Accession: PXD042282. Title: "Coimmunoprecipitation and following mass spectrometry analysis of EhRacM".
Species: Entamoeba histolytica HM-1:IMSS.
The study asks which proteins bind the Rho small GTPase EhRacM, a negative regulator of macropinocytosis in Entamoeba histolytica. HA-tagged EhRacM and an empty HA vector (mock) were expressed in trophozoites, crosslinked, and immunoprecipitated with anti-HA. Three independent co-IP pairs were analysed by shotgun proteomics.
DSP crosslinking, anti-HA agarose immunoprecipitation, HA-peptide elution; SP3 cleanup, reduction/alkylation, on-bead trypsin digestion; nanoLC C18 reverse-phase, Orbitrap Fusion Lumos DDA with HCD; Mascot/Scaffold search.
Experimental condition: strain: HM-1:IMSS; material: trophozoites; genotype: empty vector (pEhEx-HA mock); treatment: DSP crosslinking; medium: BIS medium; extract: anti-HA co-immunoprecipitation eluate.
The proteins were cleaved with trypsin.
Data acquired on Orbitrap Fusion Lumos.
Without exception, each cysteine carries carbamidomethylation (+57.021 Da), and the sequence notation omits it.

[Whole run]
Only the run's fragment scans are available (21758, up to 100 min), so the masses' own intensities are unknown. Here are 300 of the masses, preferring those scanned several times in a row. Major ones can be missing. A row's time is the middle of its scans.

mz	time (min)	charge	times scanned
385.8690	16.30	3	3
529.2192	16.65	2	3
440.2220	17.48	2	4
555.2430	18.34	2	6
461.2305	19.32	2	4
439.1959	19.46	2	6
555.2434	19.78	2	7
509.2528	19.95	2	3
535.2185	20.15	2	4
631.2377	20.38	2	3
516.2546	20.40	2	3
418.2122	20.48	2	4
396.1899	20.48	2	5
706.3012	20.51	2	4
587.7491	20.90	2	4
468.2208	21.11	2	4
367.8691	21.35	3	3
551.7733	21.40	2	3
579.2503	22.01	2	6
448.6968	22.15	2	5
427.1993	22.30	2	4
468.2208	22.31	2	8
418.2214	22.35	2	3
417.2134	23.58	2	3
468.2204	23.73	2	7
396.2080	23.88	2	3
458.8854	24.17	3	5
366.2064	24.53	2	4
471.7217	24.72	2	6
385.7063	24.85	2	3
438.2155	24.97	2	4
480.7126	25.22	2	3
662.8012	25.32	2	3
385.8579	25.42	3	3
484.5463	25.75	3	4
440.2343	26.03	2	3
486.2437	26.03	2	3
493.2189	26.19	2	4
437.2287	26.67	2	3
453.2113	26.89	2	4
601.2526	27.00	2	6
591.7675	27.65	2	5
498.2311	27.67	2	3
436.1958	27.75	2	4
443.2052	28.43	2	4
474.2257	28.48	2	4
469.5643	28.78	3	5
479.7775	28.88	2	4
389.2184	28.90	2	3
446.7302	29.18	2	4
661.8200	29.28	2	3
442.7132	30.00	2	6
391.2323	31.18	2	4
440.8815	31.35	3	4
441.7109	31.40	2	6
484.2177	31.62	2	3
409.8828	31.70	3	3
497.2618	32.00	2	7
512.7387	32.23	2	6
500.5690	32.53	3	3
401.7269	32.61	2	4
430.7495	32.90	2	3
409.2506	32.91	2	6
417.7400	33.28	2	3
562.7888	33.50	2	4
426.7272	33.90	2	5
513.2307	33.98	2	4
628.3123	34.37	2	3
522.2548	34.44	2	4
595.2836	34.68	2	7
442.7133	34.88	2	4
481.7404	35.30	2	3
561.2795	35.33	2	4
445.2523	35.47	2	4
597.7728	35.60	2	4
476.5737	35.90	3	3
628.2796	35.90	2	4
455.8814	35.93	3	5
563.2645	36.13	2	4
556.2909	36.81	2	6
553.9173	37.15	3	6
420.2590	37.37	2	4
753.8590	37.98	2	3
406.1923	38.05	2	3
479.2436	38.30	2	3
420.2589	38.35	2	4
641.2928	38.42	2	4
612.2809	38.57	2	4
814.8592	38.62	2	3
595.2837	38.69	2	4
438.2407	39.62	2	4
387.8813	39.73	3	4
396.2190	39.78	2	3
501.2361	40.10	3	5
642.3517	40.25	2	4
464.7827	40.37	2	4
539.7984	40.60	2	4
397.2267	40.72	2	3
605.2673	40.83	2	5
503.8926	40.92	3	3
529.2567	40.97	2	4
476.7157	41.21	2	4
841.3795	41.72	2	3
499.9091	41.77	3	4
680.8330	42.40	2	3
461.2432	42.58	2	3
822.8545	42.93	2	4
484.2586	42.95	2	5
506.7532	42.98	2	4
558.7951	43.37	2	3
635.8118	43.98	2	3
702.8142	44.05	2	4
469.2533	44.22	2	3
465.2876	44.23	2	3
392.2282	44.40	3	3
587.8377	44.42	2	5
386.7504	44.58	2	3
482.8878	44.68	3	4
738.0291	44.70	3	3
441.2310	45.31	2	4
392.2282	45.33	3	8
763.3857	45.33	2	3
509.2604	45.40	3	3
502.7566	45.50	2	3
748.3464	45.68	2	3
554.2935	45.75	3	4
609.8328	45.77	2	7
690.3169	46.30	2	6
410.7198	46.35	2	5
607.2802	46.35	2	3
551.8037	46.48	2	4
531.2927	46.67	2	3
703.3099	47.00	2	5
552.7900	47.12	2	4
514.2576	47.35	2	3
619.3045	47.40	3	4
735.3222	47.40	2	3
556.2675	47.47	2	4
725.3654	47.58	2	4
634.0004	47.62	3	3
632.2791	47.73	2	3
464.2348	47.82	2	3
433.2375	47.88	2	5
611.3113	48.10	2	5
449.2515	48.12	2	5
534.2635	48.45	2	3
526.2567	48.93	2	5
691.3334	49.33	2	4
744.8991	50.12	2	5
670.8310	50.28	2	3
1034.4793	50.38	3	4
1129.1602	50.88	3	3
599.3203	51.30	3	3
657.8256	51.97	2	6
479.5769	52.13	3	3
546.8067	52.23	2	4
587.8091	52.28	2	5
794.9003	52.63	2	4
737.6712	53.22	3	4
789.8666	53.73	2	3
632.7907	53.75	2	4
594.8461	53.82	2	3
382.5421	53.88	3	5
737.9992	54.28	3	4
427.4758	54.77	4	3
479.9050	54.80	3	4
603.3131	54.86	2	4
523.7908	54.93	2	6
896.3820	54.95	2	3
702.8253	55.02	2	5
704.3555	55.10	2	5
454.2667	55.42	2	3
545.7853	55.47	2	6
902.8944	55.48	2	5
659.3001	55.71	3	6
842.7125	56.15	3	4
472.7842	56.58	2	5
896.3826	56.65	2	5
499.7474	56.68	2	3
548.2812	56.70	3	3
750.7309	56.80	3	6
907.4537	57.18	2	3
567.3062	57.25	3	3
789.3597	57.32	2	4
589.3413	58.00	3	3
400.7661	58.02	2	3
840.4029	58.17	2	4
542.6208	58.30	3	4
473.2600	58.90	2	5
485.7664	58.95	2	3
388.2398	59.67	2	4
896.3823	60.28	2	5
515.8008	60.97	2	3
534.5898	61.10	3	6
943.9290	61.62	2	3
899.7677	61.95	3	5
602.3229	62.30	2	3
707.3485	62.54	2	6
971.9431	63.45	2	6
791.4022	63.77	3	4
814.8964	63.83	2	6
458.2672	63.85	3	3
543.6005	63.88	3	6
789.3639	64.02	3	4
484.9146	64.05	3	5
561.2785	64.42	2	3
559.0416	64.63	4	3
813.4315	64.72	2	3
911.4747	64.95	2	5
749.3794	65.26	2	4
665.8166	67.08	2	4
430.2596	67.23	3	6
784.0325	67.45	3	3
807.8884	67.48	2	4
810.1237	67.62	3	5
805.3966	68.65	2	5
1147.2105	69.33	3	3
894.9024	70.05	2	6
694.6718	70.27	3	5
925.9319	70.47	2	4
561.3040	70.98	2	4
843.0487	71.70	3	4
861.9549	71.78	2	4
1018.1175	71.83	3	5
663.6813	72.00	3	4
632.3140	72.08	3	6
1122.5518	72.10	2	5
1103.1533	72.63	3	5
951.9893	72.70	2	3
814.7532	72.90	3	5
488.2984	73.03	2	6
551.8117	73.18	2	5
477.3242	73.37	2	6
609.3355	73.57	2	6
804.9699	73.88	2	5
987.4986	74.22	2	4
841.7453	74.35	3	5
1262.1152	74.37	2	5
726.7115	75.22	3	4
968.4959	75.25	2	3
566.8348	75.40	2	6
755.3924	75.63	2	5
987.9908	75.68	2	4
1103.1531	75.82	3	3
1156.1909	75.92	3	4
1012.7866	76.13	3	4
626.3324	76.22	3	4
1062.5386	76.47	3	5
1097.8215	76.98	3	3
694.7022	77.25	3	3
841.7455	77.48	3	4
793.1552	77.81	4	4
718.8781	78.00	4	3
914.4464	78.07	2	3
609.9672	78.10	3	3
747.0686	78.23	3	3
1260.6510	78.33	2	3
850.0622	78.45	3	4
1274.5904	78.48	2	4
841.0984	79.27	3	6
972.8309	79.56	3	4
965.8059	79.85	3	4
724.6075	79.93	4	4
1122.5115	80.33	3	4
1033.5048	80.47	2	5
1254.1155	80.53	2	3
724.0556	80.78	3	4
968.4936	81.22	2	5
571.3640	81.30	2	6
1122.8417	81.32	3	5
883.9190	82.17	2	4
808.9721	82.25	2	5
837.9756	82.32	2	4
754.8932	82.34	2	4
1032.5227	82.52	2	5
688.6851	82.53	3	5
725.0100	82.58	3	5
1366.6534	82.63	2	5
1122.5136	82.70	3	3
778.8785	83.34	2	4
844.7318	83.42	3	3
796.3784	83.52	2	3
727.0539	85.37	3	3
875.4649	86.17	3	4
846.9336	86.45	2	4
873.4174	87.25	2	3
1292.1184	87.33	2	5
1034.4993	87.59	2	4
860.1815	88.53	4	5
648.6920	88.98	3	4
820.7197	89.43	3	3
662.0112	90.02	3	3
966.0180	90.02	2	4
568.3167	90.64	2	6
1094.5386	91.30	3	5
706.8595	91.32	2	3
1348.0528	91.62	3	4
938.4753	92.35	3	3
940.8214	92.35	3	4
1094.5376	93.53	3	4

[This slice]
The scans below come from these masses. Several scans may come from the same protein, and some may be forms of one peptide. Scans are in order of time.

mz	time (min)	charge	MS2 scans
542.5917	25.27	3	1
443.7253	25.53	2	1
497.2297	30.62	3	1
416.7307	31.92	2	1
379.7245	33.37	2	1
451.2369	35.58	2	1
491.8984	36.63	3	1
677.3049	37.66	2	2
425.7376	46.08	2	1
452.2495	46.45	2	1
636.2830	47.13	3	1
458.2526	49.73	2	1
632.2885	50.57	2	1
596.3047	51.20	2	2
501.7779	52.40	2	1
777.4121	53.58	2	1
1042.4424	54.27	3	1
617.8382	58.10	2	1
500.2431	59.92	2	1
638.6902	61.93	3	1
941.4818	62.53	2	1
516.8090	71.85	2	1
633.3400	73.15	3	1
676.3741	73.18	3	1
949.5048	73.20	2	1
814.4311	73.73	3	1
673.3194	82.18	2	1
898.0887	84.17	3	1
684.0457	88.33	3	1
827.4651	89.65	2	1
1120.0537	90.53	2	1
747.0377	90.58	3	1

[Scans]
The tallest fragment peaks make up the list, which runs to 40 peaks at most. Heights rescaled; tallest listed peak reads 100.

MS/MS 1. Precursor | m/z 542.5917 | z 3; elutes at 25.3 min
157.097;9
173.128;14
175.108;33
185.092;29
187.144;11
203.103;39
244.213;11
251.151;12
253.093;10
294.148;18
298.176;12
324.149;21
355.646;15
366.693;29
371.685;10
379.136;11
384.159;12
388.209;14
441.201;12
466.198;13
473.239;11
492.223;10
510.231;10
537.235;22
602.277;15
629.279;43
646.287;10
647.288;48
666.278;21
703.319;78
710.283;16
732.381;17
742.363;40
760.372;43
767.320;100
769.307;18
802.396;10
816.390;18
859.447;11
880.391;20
Putative peptide: IHHDGSLVTENEM(ox)K (99%)
Source protein: Endoplasmic reticulum-Golgi intermediate compartment protein 3 (EHI_182970, C4LV74)
Annotated peaks:
ion	m/z
b2	251.151
int HD	253.093
y2	294.148
b6++	324.149
b7-H2O++	371.685
b3	388.209
y4-CH4SO	473.239
y4	537.235
y5-CH4SO	602.277
b6-H2O	629.279
b6	647.288
y5	666.278
a7	732.381
b7-H2O	742.363
b7	760.372
y6	767.320
y7-CH4SO	802.396
b8	859.447

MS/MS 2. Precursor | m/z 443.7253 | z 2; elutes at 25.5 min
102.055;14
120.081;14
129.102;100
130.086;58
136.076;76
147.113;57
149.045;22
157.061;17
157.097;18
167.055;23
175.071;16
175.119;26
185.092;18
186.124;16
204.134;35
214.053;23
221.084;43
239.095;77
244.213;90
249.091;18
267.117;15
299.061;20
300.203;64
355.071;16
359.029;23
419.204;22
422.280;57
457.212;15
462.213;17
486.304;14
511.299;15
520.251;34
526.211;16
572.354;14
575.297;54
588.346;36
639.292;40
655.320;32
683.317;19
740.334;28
Putative peptide: RFDTYGK (95%)
Source protein: Endoplasmic reticulum-Golgi intermediate compartment protein 3 (EHI_182970, C4LV74)
Annotated peaks:
ion	m/z
F immonium	120.081
y1-H2O	129.102
y1-NH3	130.086
Y immonium	136.076
y1	147.113
y2-H2O	186.124
y2	204.134
b3	419.204
b4	520.251
a5	655.320
b5	683.317
b6	740.334

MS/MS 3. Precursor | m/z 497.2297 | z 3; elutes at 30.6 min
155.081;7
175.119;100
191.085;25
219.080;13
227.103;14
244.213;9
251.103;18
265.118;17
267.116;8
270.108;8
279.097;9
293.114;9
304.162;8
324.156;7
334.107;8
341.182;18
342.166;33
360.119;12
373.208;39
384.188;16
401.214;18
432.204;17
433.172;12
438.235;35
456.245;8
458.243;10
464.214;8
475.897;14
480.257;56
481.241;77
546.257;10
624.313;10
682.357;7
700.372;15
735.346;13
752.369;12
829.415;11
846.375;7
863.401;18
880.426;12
Putative peptide: M(ox)ADYLQQNHPEK (99%)
Source protein: TCTP domain-containing protein (EHI_021360, C4M051)
Annotated peaks:
ion	m/z
b2-CH4SO	155.081
a2	191.085
b2	219.080
b3-CH4SO	270.108
b3	334.107
y3	373.208
y7-NH3++	432.204
b4-CH4SO	433.172
parent-CH4SO+++	475.897
b5-CH4SO	546.257
y5	624.313
y6-NH3	735.346
y6	752.369
y7-NH3	863.401
y7	880.426

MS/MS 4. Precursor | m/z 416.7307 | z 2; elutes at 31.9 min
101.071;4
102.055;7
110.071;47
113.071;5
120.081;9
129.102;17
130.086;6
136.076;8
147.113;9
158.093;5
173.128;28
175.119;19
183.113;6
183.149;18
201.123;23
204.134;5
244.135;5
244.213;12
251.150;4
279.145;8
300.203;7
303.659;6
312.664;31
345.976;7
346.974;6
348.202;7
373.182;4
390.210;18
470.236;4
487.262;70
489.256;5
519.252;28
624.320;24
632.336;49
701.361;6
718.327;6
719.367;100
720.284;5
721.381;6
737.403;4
Putative peptide: ISLEQSR (99%)
Source protein: G domain-containing protein (EHI_011270, C4M7D6)
Annotated peaks:
ion	m/z
Q immonium	101.071
E immonium	102.055
y1-NH3	158.093
a2	173.128
y1	175.119
b2-H2O	183.113
b2	201.123
y3-NH3	373.182
y3	390.210
y4	519.252
y5	632.336
y6-H2O	701.361
y6	719.367

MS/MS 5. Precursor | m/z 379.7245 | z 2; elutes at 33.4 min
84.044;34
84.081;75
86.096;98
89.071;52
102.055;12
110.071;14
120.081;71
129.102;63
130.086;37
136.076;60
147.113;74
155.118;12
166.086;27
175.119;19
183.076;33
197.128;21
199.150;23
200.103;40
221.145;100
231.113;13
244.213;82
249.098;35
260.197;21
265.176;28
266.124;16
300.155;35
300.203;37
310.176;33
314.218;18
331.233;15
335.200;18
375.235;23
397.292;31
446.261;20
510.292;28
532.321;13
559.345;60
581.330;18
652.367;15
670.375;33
Putative peptide: AQLDAIK (99%)
Source protein: G domain-containing protein (EHI_011270, C4M7D6)
Annotated peaks:
ion	m/z
Q-NH3 immonium	84.044
K-NH3 immonium	84.081
L/I immonium	86.096
y1-H2O	129.102
y1-NH3	130.086
y1	147.113
b2-NH3	183.076
b2	200.103
y2	260.197
int LDA	300.155
y3	331.233
y6-H2O++	335.200
y4	446.261
y5	559.345
y6-NH3	670.375

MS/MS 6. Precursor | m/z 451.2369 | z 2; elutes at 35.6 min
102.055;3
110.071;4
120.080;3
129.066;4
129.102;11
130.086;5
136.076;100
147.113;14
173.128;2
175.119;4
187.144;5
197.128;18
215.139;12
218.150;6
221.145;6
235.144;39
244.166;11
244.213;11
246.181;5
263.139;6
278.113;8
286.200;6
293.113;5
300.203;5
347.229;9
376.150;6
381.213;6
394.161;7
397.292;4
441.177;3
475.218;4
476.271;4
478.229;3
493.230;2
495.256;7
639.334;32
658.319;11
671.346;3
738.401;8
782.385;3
Putative peptide: YVYETVK (99%)
Source protein: G domain-containing protein (EHI_011270, C4M7D6)
Annotated peaks:
ion	m/z
E immonium	102.055
y1-H2O	129.102
y1-NH3	130.086
Y immonium	136.076
y1	147.113
a2	235.144
y2	246.181
b2	263.139
int YE	293.113
y3	347.229
int YET-H2O	376.150
int YET	394.161
y4	476.271
int VYET	493.230
y5	639.334
y6	738.401

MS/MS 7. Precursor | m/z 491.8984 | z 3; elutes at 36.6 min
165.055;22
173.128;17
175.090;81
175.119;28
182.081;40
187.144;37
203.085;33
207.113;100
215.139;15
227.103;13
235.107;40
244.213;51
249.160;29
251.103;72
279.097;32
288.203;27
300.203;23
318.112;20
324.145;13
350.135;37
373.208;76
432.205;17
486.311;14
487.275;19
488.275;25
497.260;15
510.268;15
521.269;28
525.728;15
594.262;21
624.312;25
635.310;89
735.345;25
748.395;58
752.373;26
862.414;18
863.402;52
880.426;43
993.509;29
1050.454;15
Relative to scan 3, the neutral mass is about 15.99 Da lighter. Shared peaks include scan 3's y3, y5, y6 and y7. Moved by the same mass: scan 3's b2 to 203.085, b3 to 318.112.
Putative peptide: MADYLQQNHPEK (99%)
Source protein: TCTP domain-containing protein (EHI_021360, C4M051)
Annotated peaks:
ion	m/z
a2	175.090
b2	203.085
b3	318.112
int ADY	350.135
y3	373.208
y7-NH3++	432.205
y8++	497.260
y4	510.268
b5	594.262
y5	624.312
y6-NH3	735.345
y6	752.373
y7-H2O	862.414
y7-NH3	863.402
y7	880.426
y8	993.509

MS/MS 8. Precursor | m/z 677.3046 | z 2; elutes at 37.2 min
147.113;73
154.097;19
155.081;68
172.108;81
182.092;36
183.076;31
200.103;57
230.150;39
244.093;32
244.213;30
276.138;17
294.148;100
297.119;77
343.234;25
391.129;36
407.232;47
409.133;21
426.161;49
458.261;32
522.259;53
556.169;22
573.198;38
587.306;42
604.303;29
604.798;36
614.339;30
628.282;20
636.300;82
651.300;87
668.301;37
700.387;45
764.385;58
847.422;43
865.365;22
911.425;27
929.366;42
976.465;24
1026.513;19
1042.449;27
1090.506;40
Putative peptide: QANEM(ox)IEDIM(ox)K (99%)
Source protein: G domain-containing protein (EHI_011270, C4M7D6)
Annotated peaks:
ion	m/z
y1	147.113
a2	172.108
b2-H2O	182.092
b2-NH3	183.076
b2	200.103
y2-CH4SO	230.150
int NE	244.093
y2-H2O	276.138
y2	294.148
b3-NH3	297.119
y3-CH4SO	343.234
int NEM(ox)	391.129
y3	407.232
b4-NH3	426.161
y4-CH4SO	458.261
y4	522.259
b5-NH3	573.198
y5-CH4SO	587.306
y5	651.300
parent-H2O++	668.301
y6-CH4SO	700.387
y6	764.385
y7-CH4SO	847.422
y7	911.425
b8-H2O	929.366
y8-CH4SO	976.465
b9-H2O	1042.449
y9-CH4SO	1090.506

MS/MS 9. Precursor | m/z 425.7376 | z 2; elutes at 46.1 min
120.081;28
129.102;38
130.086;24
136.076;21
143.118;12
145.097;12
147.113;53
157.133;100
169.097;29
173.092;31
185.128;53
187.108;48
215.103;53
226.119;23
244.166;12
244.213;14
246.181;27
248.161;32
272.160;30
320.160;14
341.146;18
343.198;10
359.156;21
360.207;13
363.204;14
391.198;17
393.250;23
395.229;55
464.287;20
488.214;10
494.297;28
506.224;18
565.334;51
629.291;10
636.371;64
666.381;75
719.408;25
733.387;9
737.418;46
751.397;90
Putative peptide: VDATAFVK (99%)
Source protein: TCTP domain-containing protein (EHI_021360, C4M051)
Annotated peaks:
ion	m/z
F immonium	120.081
y1-H2O	129.102
y1-NH3	130.086
y1	147.113
a2	187.108
b2	215.103
y2	246.181
int TAF	320.160
int DATA	359.156
int ATAF	391.198
y3	393.250
y4	464.287
y5	565.334
y6	636.371
y7-H2O	733.387
y7	751.397
Another precursor seems to contribute: LATAVFTK (2+), giving b2 185.128, y2 248.161, y3 395.229, y4 494.297, y6 666.381, y7 737.418

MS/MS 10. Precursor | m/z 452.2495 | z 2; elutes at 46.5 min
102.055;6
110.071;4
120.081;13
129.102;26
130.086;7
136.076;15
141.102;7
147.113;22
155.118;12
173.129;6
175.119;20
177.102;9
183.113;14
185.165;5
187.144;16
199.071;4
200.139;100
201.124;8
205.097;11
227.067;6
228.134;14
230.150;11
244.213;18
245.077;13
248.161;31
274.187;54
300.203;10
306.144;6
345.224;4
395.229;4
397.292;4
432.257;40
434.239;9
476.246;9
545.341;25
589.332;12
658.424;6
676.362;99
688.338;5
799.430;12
Putative peptide: NISLSDVR (99%)
Source protein: G domain-containing protein (EHI_011270, C4M7D6)
Annotated peaks:
ion	m/z
int IS-CO	173.129
y1	175.119
int IS-H2O	183.113
a2	200.139
int IS	201.124
b2	228.134
y2	274.187
y7++	395.229
y4	476.246
y5	589.332
y6	676.362

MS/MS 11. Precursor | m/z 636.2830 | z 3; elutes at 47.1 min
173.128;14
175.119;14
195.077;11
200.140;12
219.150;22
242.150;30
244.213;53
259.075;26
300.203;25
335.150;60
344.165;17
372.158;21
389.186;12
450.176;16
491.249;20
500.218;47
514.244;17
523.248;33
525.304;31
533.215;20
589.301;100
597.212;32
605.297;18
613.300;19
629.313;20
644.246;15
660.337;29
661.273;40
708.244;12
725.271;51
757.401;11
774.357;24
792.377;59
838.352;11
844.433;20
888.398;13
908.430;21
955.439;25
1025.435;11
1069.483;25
Putative peptide: KLEEEYYNIQM(ox)DCR (99%)
Source protein: G domain-containing protein (EHI_011270, C4M7D6)
Annotated peaks:
ion	m/z
y1	175.119
y2	335.150
int IQM(ox)	389.186
y3	450.176
y4-CH4SO	533.215
y4	597.212
b5	629.313
y5-CH4SO	661.273
y5-NH3	708.244
y5	725.271
y6-CH4SO	774.357
b6	792.377
y6	838.352
y7-CH4SO	888.398
b7	955.439
b8	1069.483

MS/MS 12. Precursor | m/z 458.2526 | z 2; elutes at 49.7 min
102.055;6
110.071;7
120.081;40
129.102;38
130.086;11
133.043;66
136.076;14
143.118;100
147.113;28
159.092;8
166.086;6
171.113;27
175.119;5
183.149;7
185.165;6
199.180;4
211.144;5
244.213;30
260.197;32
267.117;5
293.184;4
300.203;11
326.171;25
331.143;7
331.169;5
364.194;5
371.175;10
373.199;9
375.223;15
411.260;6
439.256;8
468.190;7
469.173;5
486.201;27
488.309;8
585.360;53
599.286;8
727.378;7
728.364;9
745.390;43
Putative peptide: AVCPLDLK (99%)
Source protein: RING finger protein, putative (EHI_151630, C4LSK4)
Annotated peaks:
ion	m/z
y1-H2O	129.102
y1-NH3	130.086
C(cam) immonium	133.043
a2	143.118
y1	147.113
b2	171.113
int PL-CO	183.149
int PL	211.144
y2	260.197
y5++	293.184
int PLD	326.171
b3	331.143
y6-H2O++	364.194
int CPL	371.175
y6++	373.199
y3	375.223
int PLDL	439.256
int CPLD	486.201
y4	488.309
y5	585.360
y6-H2O	727.378
y6-NH3	728.364
y6	745.390

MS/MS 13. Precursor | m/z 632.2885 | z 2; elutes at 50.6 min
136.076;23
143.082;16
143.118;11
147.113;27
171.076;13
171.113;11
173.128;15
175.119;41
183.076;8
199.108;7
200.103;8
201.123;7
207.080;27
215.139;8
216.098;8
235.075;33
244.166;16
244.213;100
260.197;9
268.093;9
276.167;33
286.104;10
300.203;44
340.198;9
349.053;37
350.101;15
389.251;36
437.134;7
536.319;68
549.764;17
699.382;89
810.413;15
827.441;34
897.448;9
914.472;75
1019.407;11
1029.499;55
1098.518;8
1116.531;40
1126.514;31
Putative peptide: M(ox)SDSQYFLTR (99%)
Source protein: G domain-containing protein (EHI_011270, C4M7D6)
Annotated peaks:
ion	m/z
Y immonium	136.076
b2-CH4SO	171.076
y1	175.119
a2	207.080
int LT	215.139
int SQ	216.098
b2	235.075
y2	276.167
b3-CH4SO	286.104
b3	350.101
y3	389.251
b4	437.134
y4	536.319
y9-H2O++	549.764
y5	699.382
y6-NH3	810.413
y6	827.441
y7-NH3	897.448
y7	914.472
y8	1029.499
y9-H2O	1098.518
y9	1116.531

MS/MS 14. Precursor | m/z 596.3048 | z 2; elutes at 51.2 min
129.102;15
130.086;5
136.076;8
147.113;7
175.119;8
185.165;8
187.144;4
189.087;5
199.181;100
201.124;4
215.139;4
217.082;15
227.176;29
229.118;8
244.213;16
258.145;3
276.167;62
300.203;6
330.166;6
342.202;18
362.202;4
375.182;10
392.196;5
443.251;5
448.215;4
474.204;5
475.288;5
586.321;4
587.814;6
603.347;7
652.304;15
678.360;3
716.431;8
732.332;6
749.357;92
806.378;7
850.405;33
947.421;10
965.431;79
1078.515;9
Putative peptide: IIDTPGFGDTR (99%)
Source protein: G domain-containing protein (EHI_011270, C4M7D6)
Annotated peaks:
ion	m/z
y1	175.119
int DT-CO	189.087
a2	199.181
int ID-CO	201.124
int DT	217.082
b2	227.176
int ID	229.118
y2	276.167
int IDT	330.166
b3	342.202
y7++	375.182
b4	443.251
y4	448.215
y6	652.304
y7-NH3	732.332
y7	749.357
y8	850.405
y9-H2O	947.421
y9	965.431
y10	1078.515

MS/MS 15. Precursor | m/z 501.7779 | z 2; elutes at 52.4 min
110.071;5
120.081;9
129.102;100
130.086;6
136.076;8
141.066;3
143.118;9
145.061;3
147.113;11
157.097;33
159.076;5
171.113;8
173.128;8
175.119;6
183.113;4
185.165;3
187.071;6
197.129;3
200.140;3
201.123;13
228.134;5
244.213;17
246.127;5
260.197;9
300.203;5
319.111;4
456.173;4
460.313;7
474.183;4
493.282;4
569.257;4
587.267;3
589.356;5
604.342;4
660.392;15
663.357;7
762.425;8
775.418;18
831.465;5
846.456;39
Putative peptide: GVADAESILK (99%)
Source protein: G domain-containing protein (EHI_011270, C4M7D6)
Annotated peaks:
ion	m/z
a2	129.102
y1-NH3	130.086
int VA-CO	143.118
y1	147.113
b2	157.097
int AD-CO	159.076
int VA	171.113
int SI-CO	173.128
int SI-H2O	183.113
int AD	187.071
a3	200.140
int SI	201.123
b3	228.134
y2	260.197
y4	460.313
y5	589.356
y6	660.392
y7	775.418
y8	846.456

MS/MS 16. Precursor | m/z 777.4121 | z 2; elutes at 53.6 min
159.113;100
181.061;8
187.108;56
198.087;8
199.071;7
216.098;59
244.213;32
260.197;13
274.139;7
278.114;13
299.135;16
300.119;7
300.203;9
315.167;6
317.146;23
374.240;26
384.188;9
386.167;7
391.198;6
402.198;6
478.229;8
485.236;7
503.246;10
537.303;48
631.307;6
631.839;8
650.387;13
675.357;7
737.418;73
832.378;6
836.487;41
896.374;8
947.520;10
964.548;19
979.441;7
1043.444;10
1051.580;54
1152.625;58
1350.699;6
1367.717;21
Putative peptide: SVSQTSQVSIYNIK (99%)
Source protein: G domain-containing protein (EHI_011270, C4M7D6)
Annotated peaks:
ion	m/z
a2	159.113
b2	187.108
int SQ-H2O	198.087
int SQ	216.098
y2	260.197
b3	274.139
int YN	278.114
int SQT-H2O	299.135
int VSQ	315.167
int SQT	317.146
y3	374.240
b4-H2O	384.188
int IYN	391.198
b4	402.198
int SIYN	478.229
b5-H2O	485.236
b5	503.246
y4	537.303
y11-H2O++	631.839
y5	650.387
y12-H2O++	675.357
y6	737.418
y7	836.487
y8-NH3	947.520
y8	964.548
y9	1051.580
y10	1152.625
y12-NH3	1350.699
y12	1367.717

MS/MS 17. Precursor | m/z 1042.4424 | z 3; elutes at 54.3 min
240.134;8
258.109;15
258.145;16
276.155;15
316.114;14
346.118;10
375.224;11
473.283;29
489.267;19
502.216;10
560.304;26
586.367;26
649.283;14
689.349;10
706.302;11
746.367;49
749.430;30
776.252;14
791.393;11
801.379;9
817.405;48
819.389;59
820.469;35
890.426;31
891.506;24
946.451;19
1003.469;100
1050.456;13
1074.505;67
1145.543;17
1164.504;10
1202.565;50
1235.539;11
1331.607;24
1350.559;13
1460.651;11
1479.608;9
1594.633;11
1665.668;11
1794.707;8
Putative peptide: KEEDFGIACNADEDAEEGAAGEAGEANVEK (99%)
Source protein: TCTP domain-containing protein (EHI_021360, C4M051)
Annotated peaks:
ion	m/z
b2-H2O	240.134
int EGA	258.109
b2	258.145
y2	276.155
int ADE	316.114
int ACN	346.118
y3	375.224
y4	489.267
b4	502.216
y5	560.304
b5	649.283
y6	689.349
b6	706.302
y7	746.367
a7	791.393
b7-H2O	801.379
y8	817.405
b7	819.389
b8	890.426
y9	946.451
y10	1003.469
b9	1050.456
y11	1074.505
y12	1145.543
b10	1164.504
y13	1202.565
b11	1235.539
y14	1331.607
b12	1350.559
y15	1460.651
b13	1479.608
b14	1594.633
b15	1665.668
b16	1794.707

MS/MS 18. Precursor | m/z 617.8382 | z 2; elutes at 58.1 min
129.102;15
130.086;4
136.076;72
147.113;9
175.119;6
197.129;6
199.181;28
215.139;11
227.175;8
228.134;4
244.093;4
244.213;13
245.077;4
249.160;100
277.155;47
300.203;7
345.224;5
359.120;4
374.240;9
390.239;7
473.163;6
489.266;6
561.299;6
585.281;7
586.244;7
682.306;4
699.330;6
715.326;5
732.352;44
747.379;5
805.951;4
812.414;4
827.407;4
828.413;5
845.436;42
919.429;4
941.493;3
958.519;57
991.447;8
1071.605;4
Putative peptide: YIIINEDNLK (99%)
Source protein: G domain-containing protein (EHI_011270, C4M7D6)
Annotated peaks:
ion	m/z
y1-H2O	129.102
y1-NH3	130.086
Y immonium	136.076
y1	147.113
int II-CO	199.181
int II	227.175
int IN	228.134
int NE	244.093
int ED	245.077
a2	249.160
b2	277.155
int NED	359.120
y3	374.240
b3	390.239
int NEDN	473.163
y4	489.266
y6-NH3	715.326
y6	732.352
y7-NH3	828.413
y7	845.436
y8-NH3	941.493
y8	958.519
y9	1071.605

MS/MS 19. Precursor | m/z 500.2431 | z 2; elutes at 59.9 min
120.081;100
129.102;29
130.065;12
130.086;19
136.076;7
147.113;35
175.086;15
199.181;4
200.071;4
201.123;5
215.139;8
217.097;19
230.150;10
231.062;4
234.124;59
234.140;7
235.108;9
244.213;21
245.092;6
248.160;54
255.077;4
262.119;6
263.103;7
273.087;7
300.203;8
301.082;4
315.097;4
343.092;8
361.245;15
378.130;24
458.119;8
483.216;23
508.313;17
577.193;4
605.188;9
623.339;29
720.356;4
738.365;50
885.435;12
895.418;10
Putative peptide: NFDDFITK (99%)
Source protein: G domain-containing protein (EHI_011270, C4M7D6)
Annotated peaks:
ion	m/z
F immonium	120.081
y1-H2O	129.102
y1-NH3	130.086
y1	147.113
int IT	215.139
y2-H2O	230.150
int DD	231.062
a2	234.124
int FD-CO	235.108
b2-NH3	245.092
y2	248.160
b2	262.119
int FD	263.103
y3	361.245
int FDD	378.130
y4	508.313
y5	623.339
y6-H2O	720.356
y6	738.365
y7	885.435

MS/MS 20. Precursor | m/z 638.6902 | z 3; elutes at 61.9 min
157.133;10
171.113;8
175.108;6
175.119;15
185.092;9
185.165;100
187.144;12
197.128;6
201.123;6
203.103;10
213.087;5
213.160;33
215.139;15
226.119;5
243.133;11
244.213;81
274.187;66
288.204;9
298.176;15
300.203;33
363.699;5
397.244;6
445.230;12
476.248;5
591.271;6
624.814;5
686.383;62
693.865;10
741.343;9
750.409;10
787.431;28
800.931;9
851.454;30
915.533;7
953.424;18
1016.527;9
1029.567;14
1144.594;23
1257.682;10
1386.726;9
Putative peptide: VITTIEIDNKTPLSDVR (70%); else VLTTIEIDNKTPLSDVR (30%)
Leucine and isoleucine cannot be told apart here.
Source protein: G domain-containing protein (EHI_011270, C4M7D6)
Annotated peaks, assuming the first:
ion	m/z
int TT-CO	175.108
y1	175.119
int TT-H2O	185.092
a2	185.165
int IT-CO	187.144
int IT-H2O	197.128
int LS	201.123
int TT	203.103
b2	213.160
int IT	215.139
int IE	243.133
y2	274.187
int PLS	298.176
b4-H2O	397.244
int TTIE	445.230
y4	476.248
y6	686.383
y12++	693.865
y13++	750.409
y7	787.431
y14++	800.931
y15++	851.454
y8	915.533
y9	1029.567
y10	1144.594
y11	1257.682
y12	1386.726

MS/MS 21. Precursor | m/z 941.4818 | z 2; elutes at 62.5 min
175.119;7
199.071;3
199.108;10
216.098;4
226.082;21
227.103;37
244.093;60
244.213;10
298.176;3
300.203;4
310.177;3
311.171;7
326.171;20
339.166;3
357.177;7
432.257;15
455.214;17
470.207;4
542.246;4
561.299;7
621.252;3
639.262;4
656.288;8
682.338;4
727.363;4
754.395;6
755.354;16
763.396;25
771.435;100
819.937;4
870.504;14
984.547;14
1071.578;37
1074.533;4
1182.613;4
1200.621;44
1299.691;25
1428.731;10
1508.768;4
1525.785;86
Putative peptide: ENIPEVESNVPIEGSIR (99%)
Source protein: G domain-containing protein (EHI_011270, C4M7D6)
Annotated peaks:
ion	m/z
y1	175.119
int PE-CO	199.108
a2	216.098
b2-H2O	226.082
int PE	227.103
b2	244.093
int NVP	311.171
int PEV	326.171
b3-H2O	339.166
b3	357.177
y4	432.257
int PEVE	455.214
int PEVES	542.246
y5	561.299
int PEVESN	656.288
b6	682.338
y14++	763.396
y7	771.435
y15++	819.937
y8	870.504
y9	984.547
y10	1071.578
y11-H2O	1182.613
y11	1200.621
y12	1299.691
y13	1428.731
y14-NH3	1508.768
y14	1525.785

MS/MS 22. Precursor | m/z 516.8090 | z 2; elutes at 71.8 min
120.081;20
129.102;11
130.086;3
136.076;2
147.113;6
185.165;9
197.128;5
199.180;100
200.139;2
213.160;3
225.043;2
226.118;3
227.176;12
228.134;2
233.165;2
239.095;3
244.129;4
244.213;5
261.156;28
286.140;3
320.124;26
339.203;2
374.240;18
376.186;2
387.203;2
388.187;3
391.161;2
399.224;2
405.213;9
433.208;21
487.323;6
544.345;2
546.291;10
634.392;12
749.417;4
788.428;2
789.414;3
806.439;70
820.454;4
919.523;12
Putative peptide: LIGDFLLNK (99%)
Source protein: Endoplasmic reticulum-Golgi intermediate compartment protein 3 (EHI_182970, C4LV74)
Annotated peaks:
ion	m/z
F immonium	120.081
y1-H2O	129.102
y1-NH3	130.086
y1	147.113
a2	199.180
int LN-CO	200.139
b2	227.176
int LN	228.134
y2-NH3	244.129
y2	261.156
int IGD	286.140
int GDF	320.124
y3	374.240
int DFL	376.186
b4	399.224
int IGDF	433.208
y4	487.323
b5	546.291
y5	634.392
y6	749.417
y7-H2O	788.428
y7-NH3	789.414
y7	806.439
y8	919.523

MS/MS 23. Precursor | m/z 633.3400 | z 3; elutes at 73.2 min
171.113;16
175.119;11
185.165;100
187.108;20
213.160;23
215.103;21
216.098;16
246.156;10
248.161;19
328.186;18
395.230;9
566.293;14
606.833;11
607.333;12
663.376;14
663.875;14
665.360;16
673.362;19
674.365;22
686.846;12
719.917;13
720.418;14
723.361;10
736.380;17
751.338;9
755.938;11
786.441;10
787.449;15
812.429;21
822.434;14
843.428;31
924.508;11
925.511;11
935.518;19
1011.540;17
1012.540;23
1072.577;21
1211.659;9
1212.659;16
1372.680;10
Putative peptide: VIDVVDNAHLVEQAFTK (99%)
Source protein: TCTP domain-containing protein (EHI_021360, C4M051)
Annotated peaks:
ion	m/z
a2	185.165
int DV-CO	187.108
b2	213.160
int DV	215.103
y2	248.161
b3	328.186
y3	395.230
y12++	686.846
y6	723.361
y13++	736.380
y7	822.434
y15++	843.428
y8	935.518
y9	1072.577
y12	1372.680

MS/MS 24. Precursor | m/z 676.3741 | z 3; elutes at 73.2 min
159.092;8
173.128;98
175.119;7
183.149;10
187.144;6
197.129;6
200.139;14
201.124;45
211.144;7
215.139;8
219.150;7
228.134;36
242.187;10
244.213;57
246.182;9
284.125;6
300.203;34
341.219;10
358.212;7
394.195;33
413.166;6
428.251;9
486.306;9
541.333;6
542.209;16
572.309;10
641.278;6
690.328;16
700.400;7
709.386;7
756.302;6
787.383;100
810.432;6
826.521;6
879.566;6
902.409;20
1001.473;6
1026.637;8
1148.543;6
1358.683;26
Putative peptide: SIINLKPIFVDPGEEEVK (99%)
Source protein: Rab family GTPase (EHI_168600, C4MBH0)
Annotated peaks:
ion	m/z
a2	173.128
int PI-CO	183.149
int IN-CO	200.139
b2	201.124
int PI	211.144
int IN	228.134
int LK	242.187
y2	246.182
int PGE	284.125
int IIN	341.219
int PIF	358.212
y7++	394.195
int PGEE	413.166
b4	428.251
int KPIF	486.306
b5	541.333
int PGEEE	542.209
int PIFVD	572.309
int PGEEEV	641.278
y6	690.328
y7	787.383
b8	879.566
y8	902.409
y9	1001.473
b9	1026.637
y10	1148.543
y12	1358.683

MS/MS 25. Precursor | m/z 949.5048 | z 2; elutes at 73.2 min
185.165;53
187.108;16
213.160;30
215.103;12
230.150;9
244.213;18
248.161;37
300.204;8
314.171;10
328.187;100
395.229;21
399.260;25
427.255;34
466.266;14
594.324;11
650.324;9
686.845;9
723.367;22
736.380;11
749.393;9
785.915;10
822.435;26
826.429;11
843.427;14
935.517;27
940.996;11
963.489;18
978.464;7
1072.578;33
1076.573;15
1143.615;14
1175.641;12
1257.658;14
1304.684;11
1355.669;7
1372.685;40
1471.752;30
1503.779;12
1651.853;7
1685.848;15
The same neutral mass as scan 23, at another charge and at about the same time. Recurring here: that scan's y6, y7, y8, y9, y12, y12++, y13++ and y15++.
Putative peptide: VIDVVDNAHLVEQAFTK (99%)
Source protein: TCTP domain-containing protein (EHI_021360, C4M051)
Annotated peaks:
ion	m/z
a2	185.165
int DV-CO	187.108
b2	213.160
int DV	215.103
y2-H2O	230.150
y2	248.161
int DVV	314.171
b3	328.187
y3	395.229
a4	399.260
b4	427.255
y4	466.266
y5	594.324
y12++	686.845
y6	723.367
y13++	736.380
y14++	785.915
y7	822.435
b8	826.429
y15++	843.427
y8	935.517
parent-NH3++	940.996
b9	963.489
y9	1072.578
b10	1076.573
y10	1143.615
b11	1175.641
y11	1257.658
b12	1304.684
y12-NH3	1355.669
y12	1372.685
y13	1471.752
b14	1503.779
y15	1685.848

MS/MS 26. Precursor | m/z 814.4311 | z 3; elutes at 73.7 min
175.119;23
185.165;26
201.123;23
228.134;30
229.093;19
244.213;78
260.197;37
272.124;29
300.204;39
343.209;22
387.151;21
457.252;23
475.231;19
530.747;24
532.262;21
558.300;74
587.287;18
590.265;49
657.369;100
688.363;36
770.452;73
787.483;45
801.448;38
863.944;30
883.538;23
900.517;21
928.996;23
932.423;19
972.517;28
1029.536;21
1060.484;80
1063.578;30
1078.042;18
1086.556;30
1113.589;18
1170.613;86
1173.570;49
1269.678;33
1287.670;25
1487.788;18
Putative peptide: GVINNSLQQSLSHYVLAQNDLK (99%)
Source protein: Oxysterol binding protein, putative (EHI_050360, C4LTR1)
Annotated peaks:
ion	m/z
y2	260.197
y6	688.363
y7	801.448
y15-NH3++	863.944
y8	900.517
y16++	928.996
y17++	972.517
y18++	1029.536
y9	1063.578
y19-NH3++	1078.042
y19++	1086.556
y11	1287.670
y13	1487.788
Another precursor seems to contribute: FTVEHGNFQIVGDDLLVTNPAR (3+), giving y1 175.119, y3 343.209, y4 457.252, y5 558.300, y6 657.369, y7 770.452, y8 883.538, b8 932.423, b9 1060.484, y10 1113.589, y11 1170.613, b10 1173.570, y12 1269.678

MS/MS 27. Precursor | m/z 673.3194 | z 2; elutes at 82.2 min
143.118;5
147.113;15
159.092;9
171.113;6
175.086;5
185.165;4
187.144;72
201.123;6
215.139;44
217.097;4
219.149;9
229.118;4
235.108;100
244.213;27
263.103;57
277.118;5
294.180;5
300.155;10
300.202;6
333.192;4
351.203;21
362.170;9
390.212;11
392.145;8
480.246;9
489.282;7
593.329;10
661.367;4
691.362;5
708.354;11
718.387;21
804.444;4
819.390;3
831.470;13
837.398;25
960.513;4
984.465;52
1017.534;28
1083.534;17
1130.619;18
Putative peptide: DFVFEDLEGFK (99%)
Source protein: G domain-containing protein (EHI_011270, C4M7D6)
Annotated peaks:
ion	m/z
y1	147.113
int DL-CO	201.123
int DL	229.118
a2	235.108
b2	263.103
int FE	277.118
y2	294.180
int LEG	300.155
y3	351.203
b3	362.170
int FED	392.145
y4	480.246
y5	593.329
y6	708.354
y7-H2O	819.390
y7	837.398
y8	984.465
y9	1083.534
Another precursor seems to contribute: TLLGELGTAVGWK (2+), giving b2 215.139, y2 333.192, y3 390.212, y4 489.282, y6 661.367, y7 718.387, y8 831.470, y9 960.513, y10 1017.534, y11 1130.619

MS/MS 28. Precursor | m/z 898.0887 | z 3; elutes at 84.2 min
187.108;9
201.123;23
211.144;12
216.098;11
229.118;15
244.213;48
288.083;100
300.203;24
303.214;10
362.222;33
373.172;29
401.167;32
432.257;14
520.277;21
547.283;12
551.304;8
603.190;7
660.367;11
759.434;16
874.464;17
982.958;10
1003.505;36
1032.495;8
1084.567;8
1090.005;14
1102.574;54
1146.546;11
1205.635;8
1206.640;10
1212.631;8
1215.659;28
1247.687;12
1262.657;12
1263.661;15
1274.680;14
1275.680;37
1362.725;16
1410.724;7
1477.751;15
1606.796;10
Putative peptide: DGDIIDVNDEEDFIVEDVIDEKR (99%)
Source protein: G domain-containing protein (EHI_011270, C4M7D6)
Annotated peaks:
ion	m/z
int DI-CO	201.123
int DI	229.118
b3	288.083
y2	303.214
a4	373.172
b4	401.167
y3	432.257
y4	547.283
y5	660.367
y6	759.434
y7	874.464
y16++	982.958
y8	1003.505
y17++	1032.495
y9-H2O	1084.567
y18++	1090.005
y9	1102.574
y19++	1146.546
y10	1215.659
y11	1362.725
y12	1477.751
y13	1606.796

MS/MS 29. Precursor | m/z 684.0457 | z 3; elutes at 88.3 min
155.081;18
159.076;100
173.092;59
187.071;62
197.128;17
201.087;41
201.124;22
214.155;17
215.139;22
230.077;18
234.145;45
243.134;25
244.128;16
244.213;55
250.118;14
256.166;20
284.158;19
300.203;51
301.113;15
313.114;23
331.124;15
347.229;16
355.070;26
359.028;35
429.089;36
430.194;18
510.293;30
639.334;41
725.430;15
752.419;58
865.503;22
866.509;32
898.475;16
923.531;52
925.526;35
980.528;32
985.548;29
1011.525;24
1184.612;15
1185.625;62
Putative peptide: AESLRPVLGFDLLEYLSK (99%)
Source protein: Uncharacterized protein (EHI_142220, C4LW66)
Annotated peaks:
ion	m/z
a2	173.092
int PV	197.128
b2	201.087
int SL	201.124
int LE-CO	215.139
y2	234.145
int LE	243.134
y3	347.229
y4	510.293
y5	639.334
y6	752.419
y7	865.503
b8	866.509
b9	923.531
y16++	925.526
y8	980.528
y10	1184.612
b11	1185.625

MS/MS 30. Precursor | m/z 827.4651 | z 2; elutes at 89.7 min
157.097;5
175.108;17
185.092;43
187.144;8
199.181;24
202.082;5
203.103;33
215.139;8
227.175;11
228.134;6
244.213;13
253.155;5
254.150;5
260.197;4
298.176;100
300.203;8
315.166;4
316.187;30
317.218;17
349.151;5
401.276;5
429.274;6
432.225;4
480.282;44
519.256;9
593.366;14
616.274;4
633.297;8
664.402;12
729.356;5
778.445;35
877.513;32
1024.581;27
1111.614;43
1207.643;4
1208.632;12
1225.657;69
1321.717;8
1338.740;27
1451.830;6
Putative peptide: TTLLNSFVNAIYGIK (70%); else TTLLNSFVNALYGIK (30%)
Leucine and isoleucine cannot be told apart here.
Source protein: G domain-containing protein (EHI_011270, C4M7D6)
Annotated peaks, assuming the first:
ion	m/z
a2	175.108
b2-H2O	185.092
int TL-CO	187.144
int LL-CO	199.181
int NS	202.082
b2	203.103
int TL	215.139
int LL	227.175
int LN	228.134
y2	260.197
b3-H2O	298.176
int LNS	315.166
b3	316.187
y3	317.218
int NSF	349.151
a4	401.276
b4	429.274
int FVNA	432.225
y4	480.282
y5	593.366
y6	664.402
y7	778.445
y8	877.513
y9	1024.581
y10	1111.614
y11-H2O	1207.643
y11-NH3	1208.632
y11	1225.657
y12-NH3	1321.717
y12	1338.740
y13	1451.830

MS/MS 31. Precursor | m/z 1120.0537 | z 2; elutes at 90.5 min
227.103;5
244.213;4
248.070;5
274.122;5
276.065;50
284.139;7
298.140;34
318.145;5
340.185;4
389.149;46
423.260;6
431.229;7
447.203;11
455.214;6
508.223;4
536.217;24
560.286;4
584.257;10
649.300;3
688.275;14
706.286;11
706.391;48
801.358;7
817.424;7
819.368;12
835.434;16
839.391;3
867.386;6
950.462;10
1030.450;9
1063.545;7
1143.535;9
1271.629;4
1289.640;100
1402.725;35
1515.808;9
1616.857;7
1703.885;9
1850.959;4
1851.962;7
Putative peptide: DCIFSTIIPEIDEPWYLK (99%)
Source protein: G domain-containing protein (EHI_011270, C4M7D6)
Annotated peaks:
ion	m/z
int PE	227.103
a2	248.070
int CI	274.122
b2	276.065
int PW	284.139
int IPE	340.185
b3	389.149
y3	423.260
int PWY	447.203
int PEID	455.214
a4	508.223
b4	536.217
int PWYL	560.286
int PEIDE	584.257
b6-H2O	706.286
y5	706.391
y6-H2O	817.424
b7-H2O	819.368
y6	835.434
b8	950.462
y8	1063.545
b11-H2O	1271.629
b11	1289.640
y11	1402.725
y12	1515.808
y13	1616.857
y14	1703.885
y15	1850.959
y15 iso1	1851.962

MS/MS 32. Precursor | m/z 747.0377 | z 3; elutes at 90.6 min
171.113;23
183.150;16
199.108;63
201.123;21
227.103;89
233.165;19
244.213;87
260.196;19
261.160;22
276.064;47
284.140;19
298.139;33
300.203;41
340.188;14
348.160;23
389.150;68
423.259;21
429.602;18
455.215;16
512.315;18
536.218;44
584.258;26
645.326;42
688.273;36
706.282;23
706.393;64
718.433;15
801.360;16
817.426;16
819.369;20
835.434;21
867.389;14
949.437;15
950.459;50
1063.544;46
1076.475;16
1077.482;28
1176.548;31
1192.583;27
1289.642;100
The same neutral mass as scan 31, in a different charge state and at about the same time. The peaks in common include that scan's b3, b4, b8, b11, y3, y5, y6 and y8.
Putative peptide: DCIFSTIIPEIDEPWYLK (99%)
Source protein: G domain-containing protein (EHI_011270, C4M7D6)
Annotated peaks:
ion	m/z
int PE-CO	199.108
int PE	227.103
int IF-CO	233.165
y2	260.196
int IF	261.160
b2	276.064
int PW	284.140
int IPE	340.188
b3	389.150
y3	423.259
int PEID	455.215
b4	536.218
int PEIDE	584.258
y10++	645.326
b6-H2O	706.282
y5	706.393
y6-H2O	817.426
b7-H2O	819.369
y6	835.434
b8	950.459
y8	1063.544
b10	1176.548
y9	1192.583
b11	1289.642

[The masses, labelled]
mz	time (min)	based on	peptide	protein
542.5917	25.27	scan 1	IHHDGSLVTENEM(ox)K	Endoplasmic reticulum-Golgi intermediate compartment protein 3 (C4LV74)
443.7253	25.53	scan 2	RFDTYGK	Endoplasmic reticulum-Golgi intermediate compartment protein 3 (C4LV74)
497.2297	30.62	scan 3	M(ox)ADYLQQNHPEK	TCTP domain-containing protein (C4M051)
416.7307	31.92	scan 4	ISLEQSR	G domain-containing protein (C4M7D6)
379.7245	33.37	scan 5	AQLDAIK	G domain-containing protein (C4M7D6)
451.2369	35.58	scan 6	YVYETVK	G domain-containing protein (C4M7D6)
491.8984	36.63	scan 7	MADYLQQNHPEK	TCTP domain-containing protein (C4M051)
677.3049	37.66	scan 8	QANEM(ox)IEDIM(ox)K	G domain-containing protein (C4M7D6)
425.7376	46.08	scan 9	VDATAFVK	TCTP domain-containing protein (C4M051)
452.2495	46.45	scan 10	NISLSDVR	G domain-containing protein (C4M7D6)
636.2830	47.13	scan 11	KLEEEYYNIQM(ox)DCR	G domain-containing protein (C4M7D6)
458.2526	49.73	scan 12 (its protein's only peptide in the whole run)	AVCPLDLK	RING finger protein, putative (C4LSK4) (rests on one peptide)
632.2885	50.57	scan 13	M(ox)SDSQYFLTR	G domain-containing protein (C4M7D6)
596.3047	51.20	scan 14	IIDTPGFGDTR	G domain-containing protein (C4M7D6)
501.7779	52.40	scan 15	GVADAESILK	G domain-containing protein (C4M7D6)
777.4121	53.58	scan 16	SVSQTSQVSIYNIK	G domain-containing protein (C4M7D6)
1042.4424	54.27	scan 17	KEEDFGIACNADEDAEEGAAGEAGEANVEK	TCTP domain-containing protein (C4M051)
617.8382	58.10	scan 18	YIIINEDNLK	G domain-containing protein (C4M7D6)
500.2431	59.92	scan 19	NFDDFITK	G domain-containing protein (C4M7D6)
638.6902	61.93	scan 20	VITTIEIDNKTPLSDVR (I or L uncertain)	G domain-containing protein (C4M7D6)
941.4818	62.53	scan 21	ENIPEVESNVPIEGSIR	G domain-containing protein (C4M7D6)
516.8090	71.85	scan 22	LIGDFLLNK	Endoplasmic reticulum-Golgi intermediate compartment protein 3 (C4LV74)
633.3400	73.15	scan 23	VIDVVDNAHLVEQAFTK	TCTP domain-containing protein (C4M051)
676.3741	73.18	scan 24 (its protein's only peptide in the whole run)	SIINLKPIFVDPGEEEVK	Rab family GTPase (C4MBH0) (rests on one peptide)
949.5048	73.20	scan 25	VIDVVDNAHLVEQAFTK	TCTP domain-containing protein (C4M051)
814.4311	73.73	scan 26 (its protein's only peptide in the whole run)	GVINNSLQQSLSHYVLAQNDLK	Oxysterol binding protein, putative (C4LTR1) (rests on one peptide)
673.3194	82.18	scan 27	DFVFEDLEGFK	G domain-containing protein (C4M7D6)
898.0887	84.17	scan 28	DGDIIDVNDEEDFIVEDVIDEKR	G domain-containing protein (C4M7D6)
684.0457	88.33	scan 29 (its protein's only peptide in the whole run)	AESLRPVLGFDLLEYLSK	Uncharacterized protein (C4LW66) (rests on one peptide)
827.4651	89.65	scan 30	TTLLNSFVNAIYGIK (I or L uncertain)	G domain-containing protein (C4M7D6)
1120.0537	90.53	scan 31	DCIFSTIIPEIDEPWYLK	G domain-containing protein (C4M7D6)
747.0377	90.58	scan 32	DCIFSTIIPEIDEPWYLK	G domain-containing protein (C4M7D6)

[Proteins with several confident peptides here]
- Scans 1, 2 and 22: 3 peptides of Endoplasmic reticulum-Golgi intermediate compartment protein 3 (EHI_182970, C4LV74). These scans cover residues 3-9, 102-115 and 189-197 of its 361 residues.
- Scans 3, 7, 9, 17, 23 and 25: 4 peptides of TCTP domain-containing protein (EHI_021360, C4M051). These scans cover residues 37-83, 97-108 and 114-121 of its 170 residues.
- Scans 4, 5, 6, 8, 10, 11, 13, 14, 15, 16, 18, 19, 20, 21, 27, 28, 30, 31 and 32: 18 peptides of G domain-containing protein (EHI_011270, C4M7D6). These scans cover residues 37-69, 90-106, 180-187, 199-209, 252-268, 309-323, 330-339, 345-358, 368-378, 460-477, 503-510, 517-523, 534-540, 649-655, 673-696 and 752-762 of its 805 residues.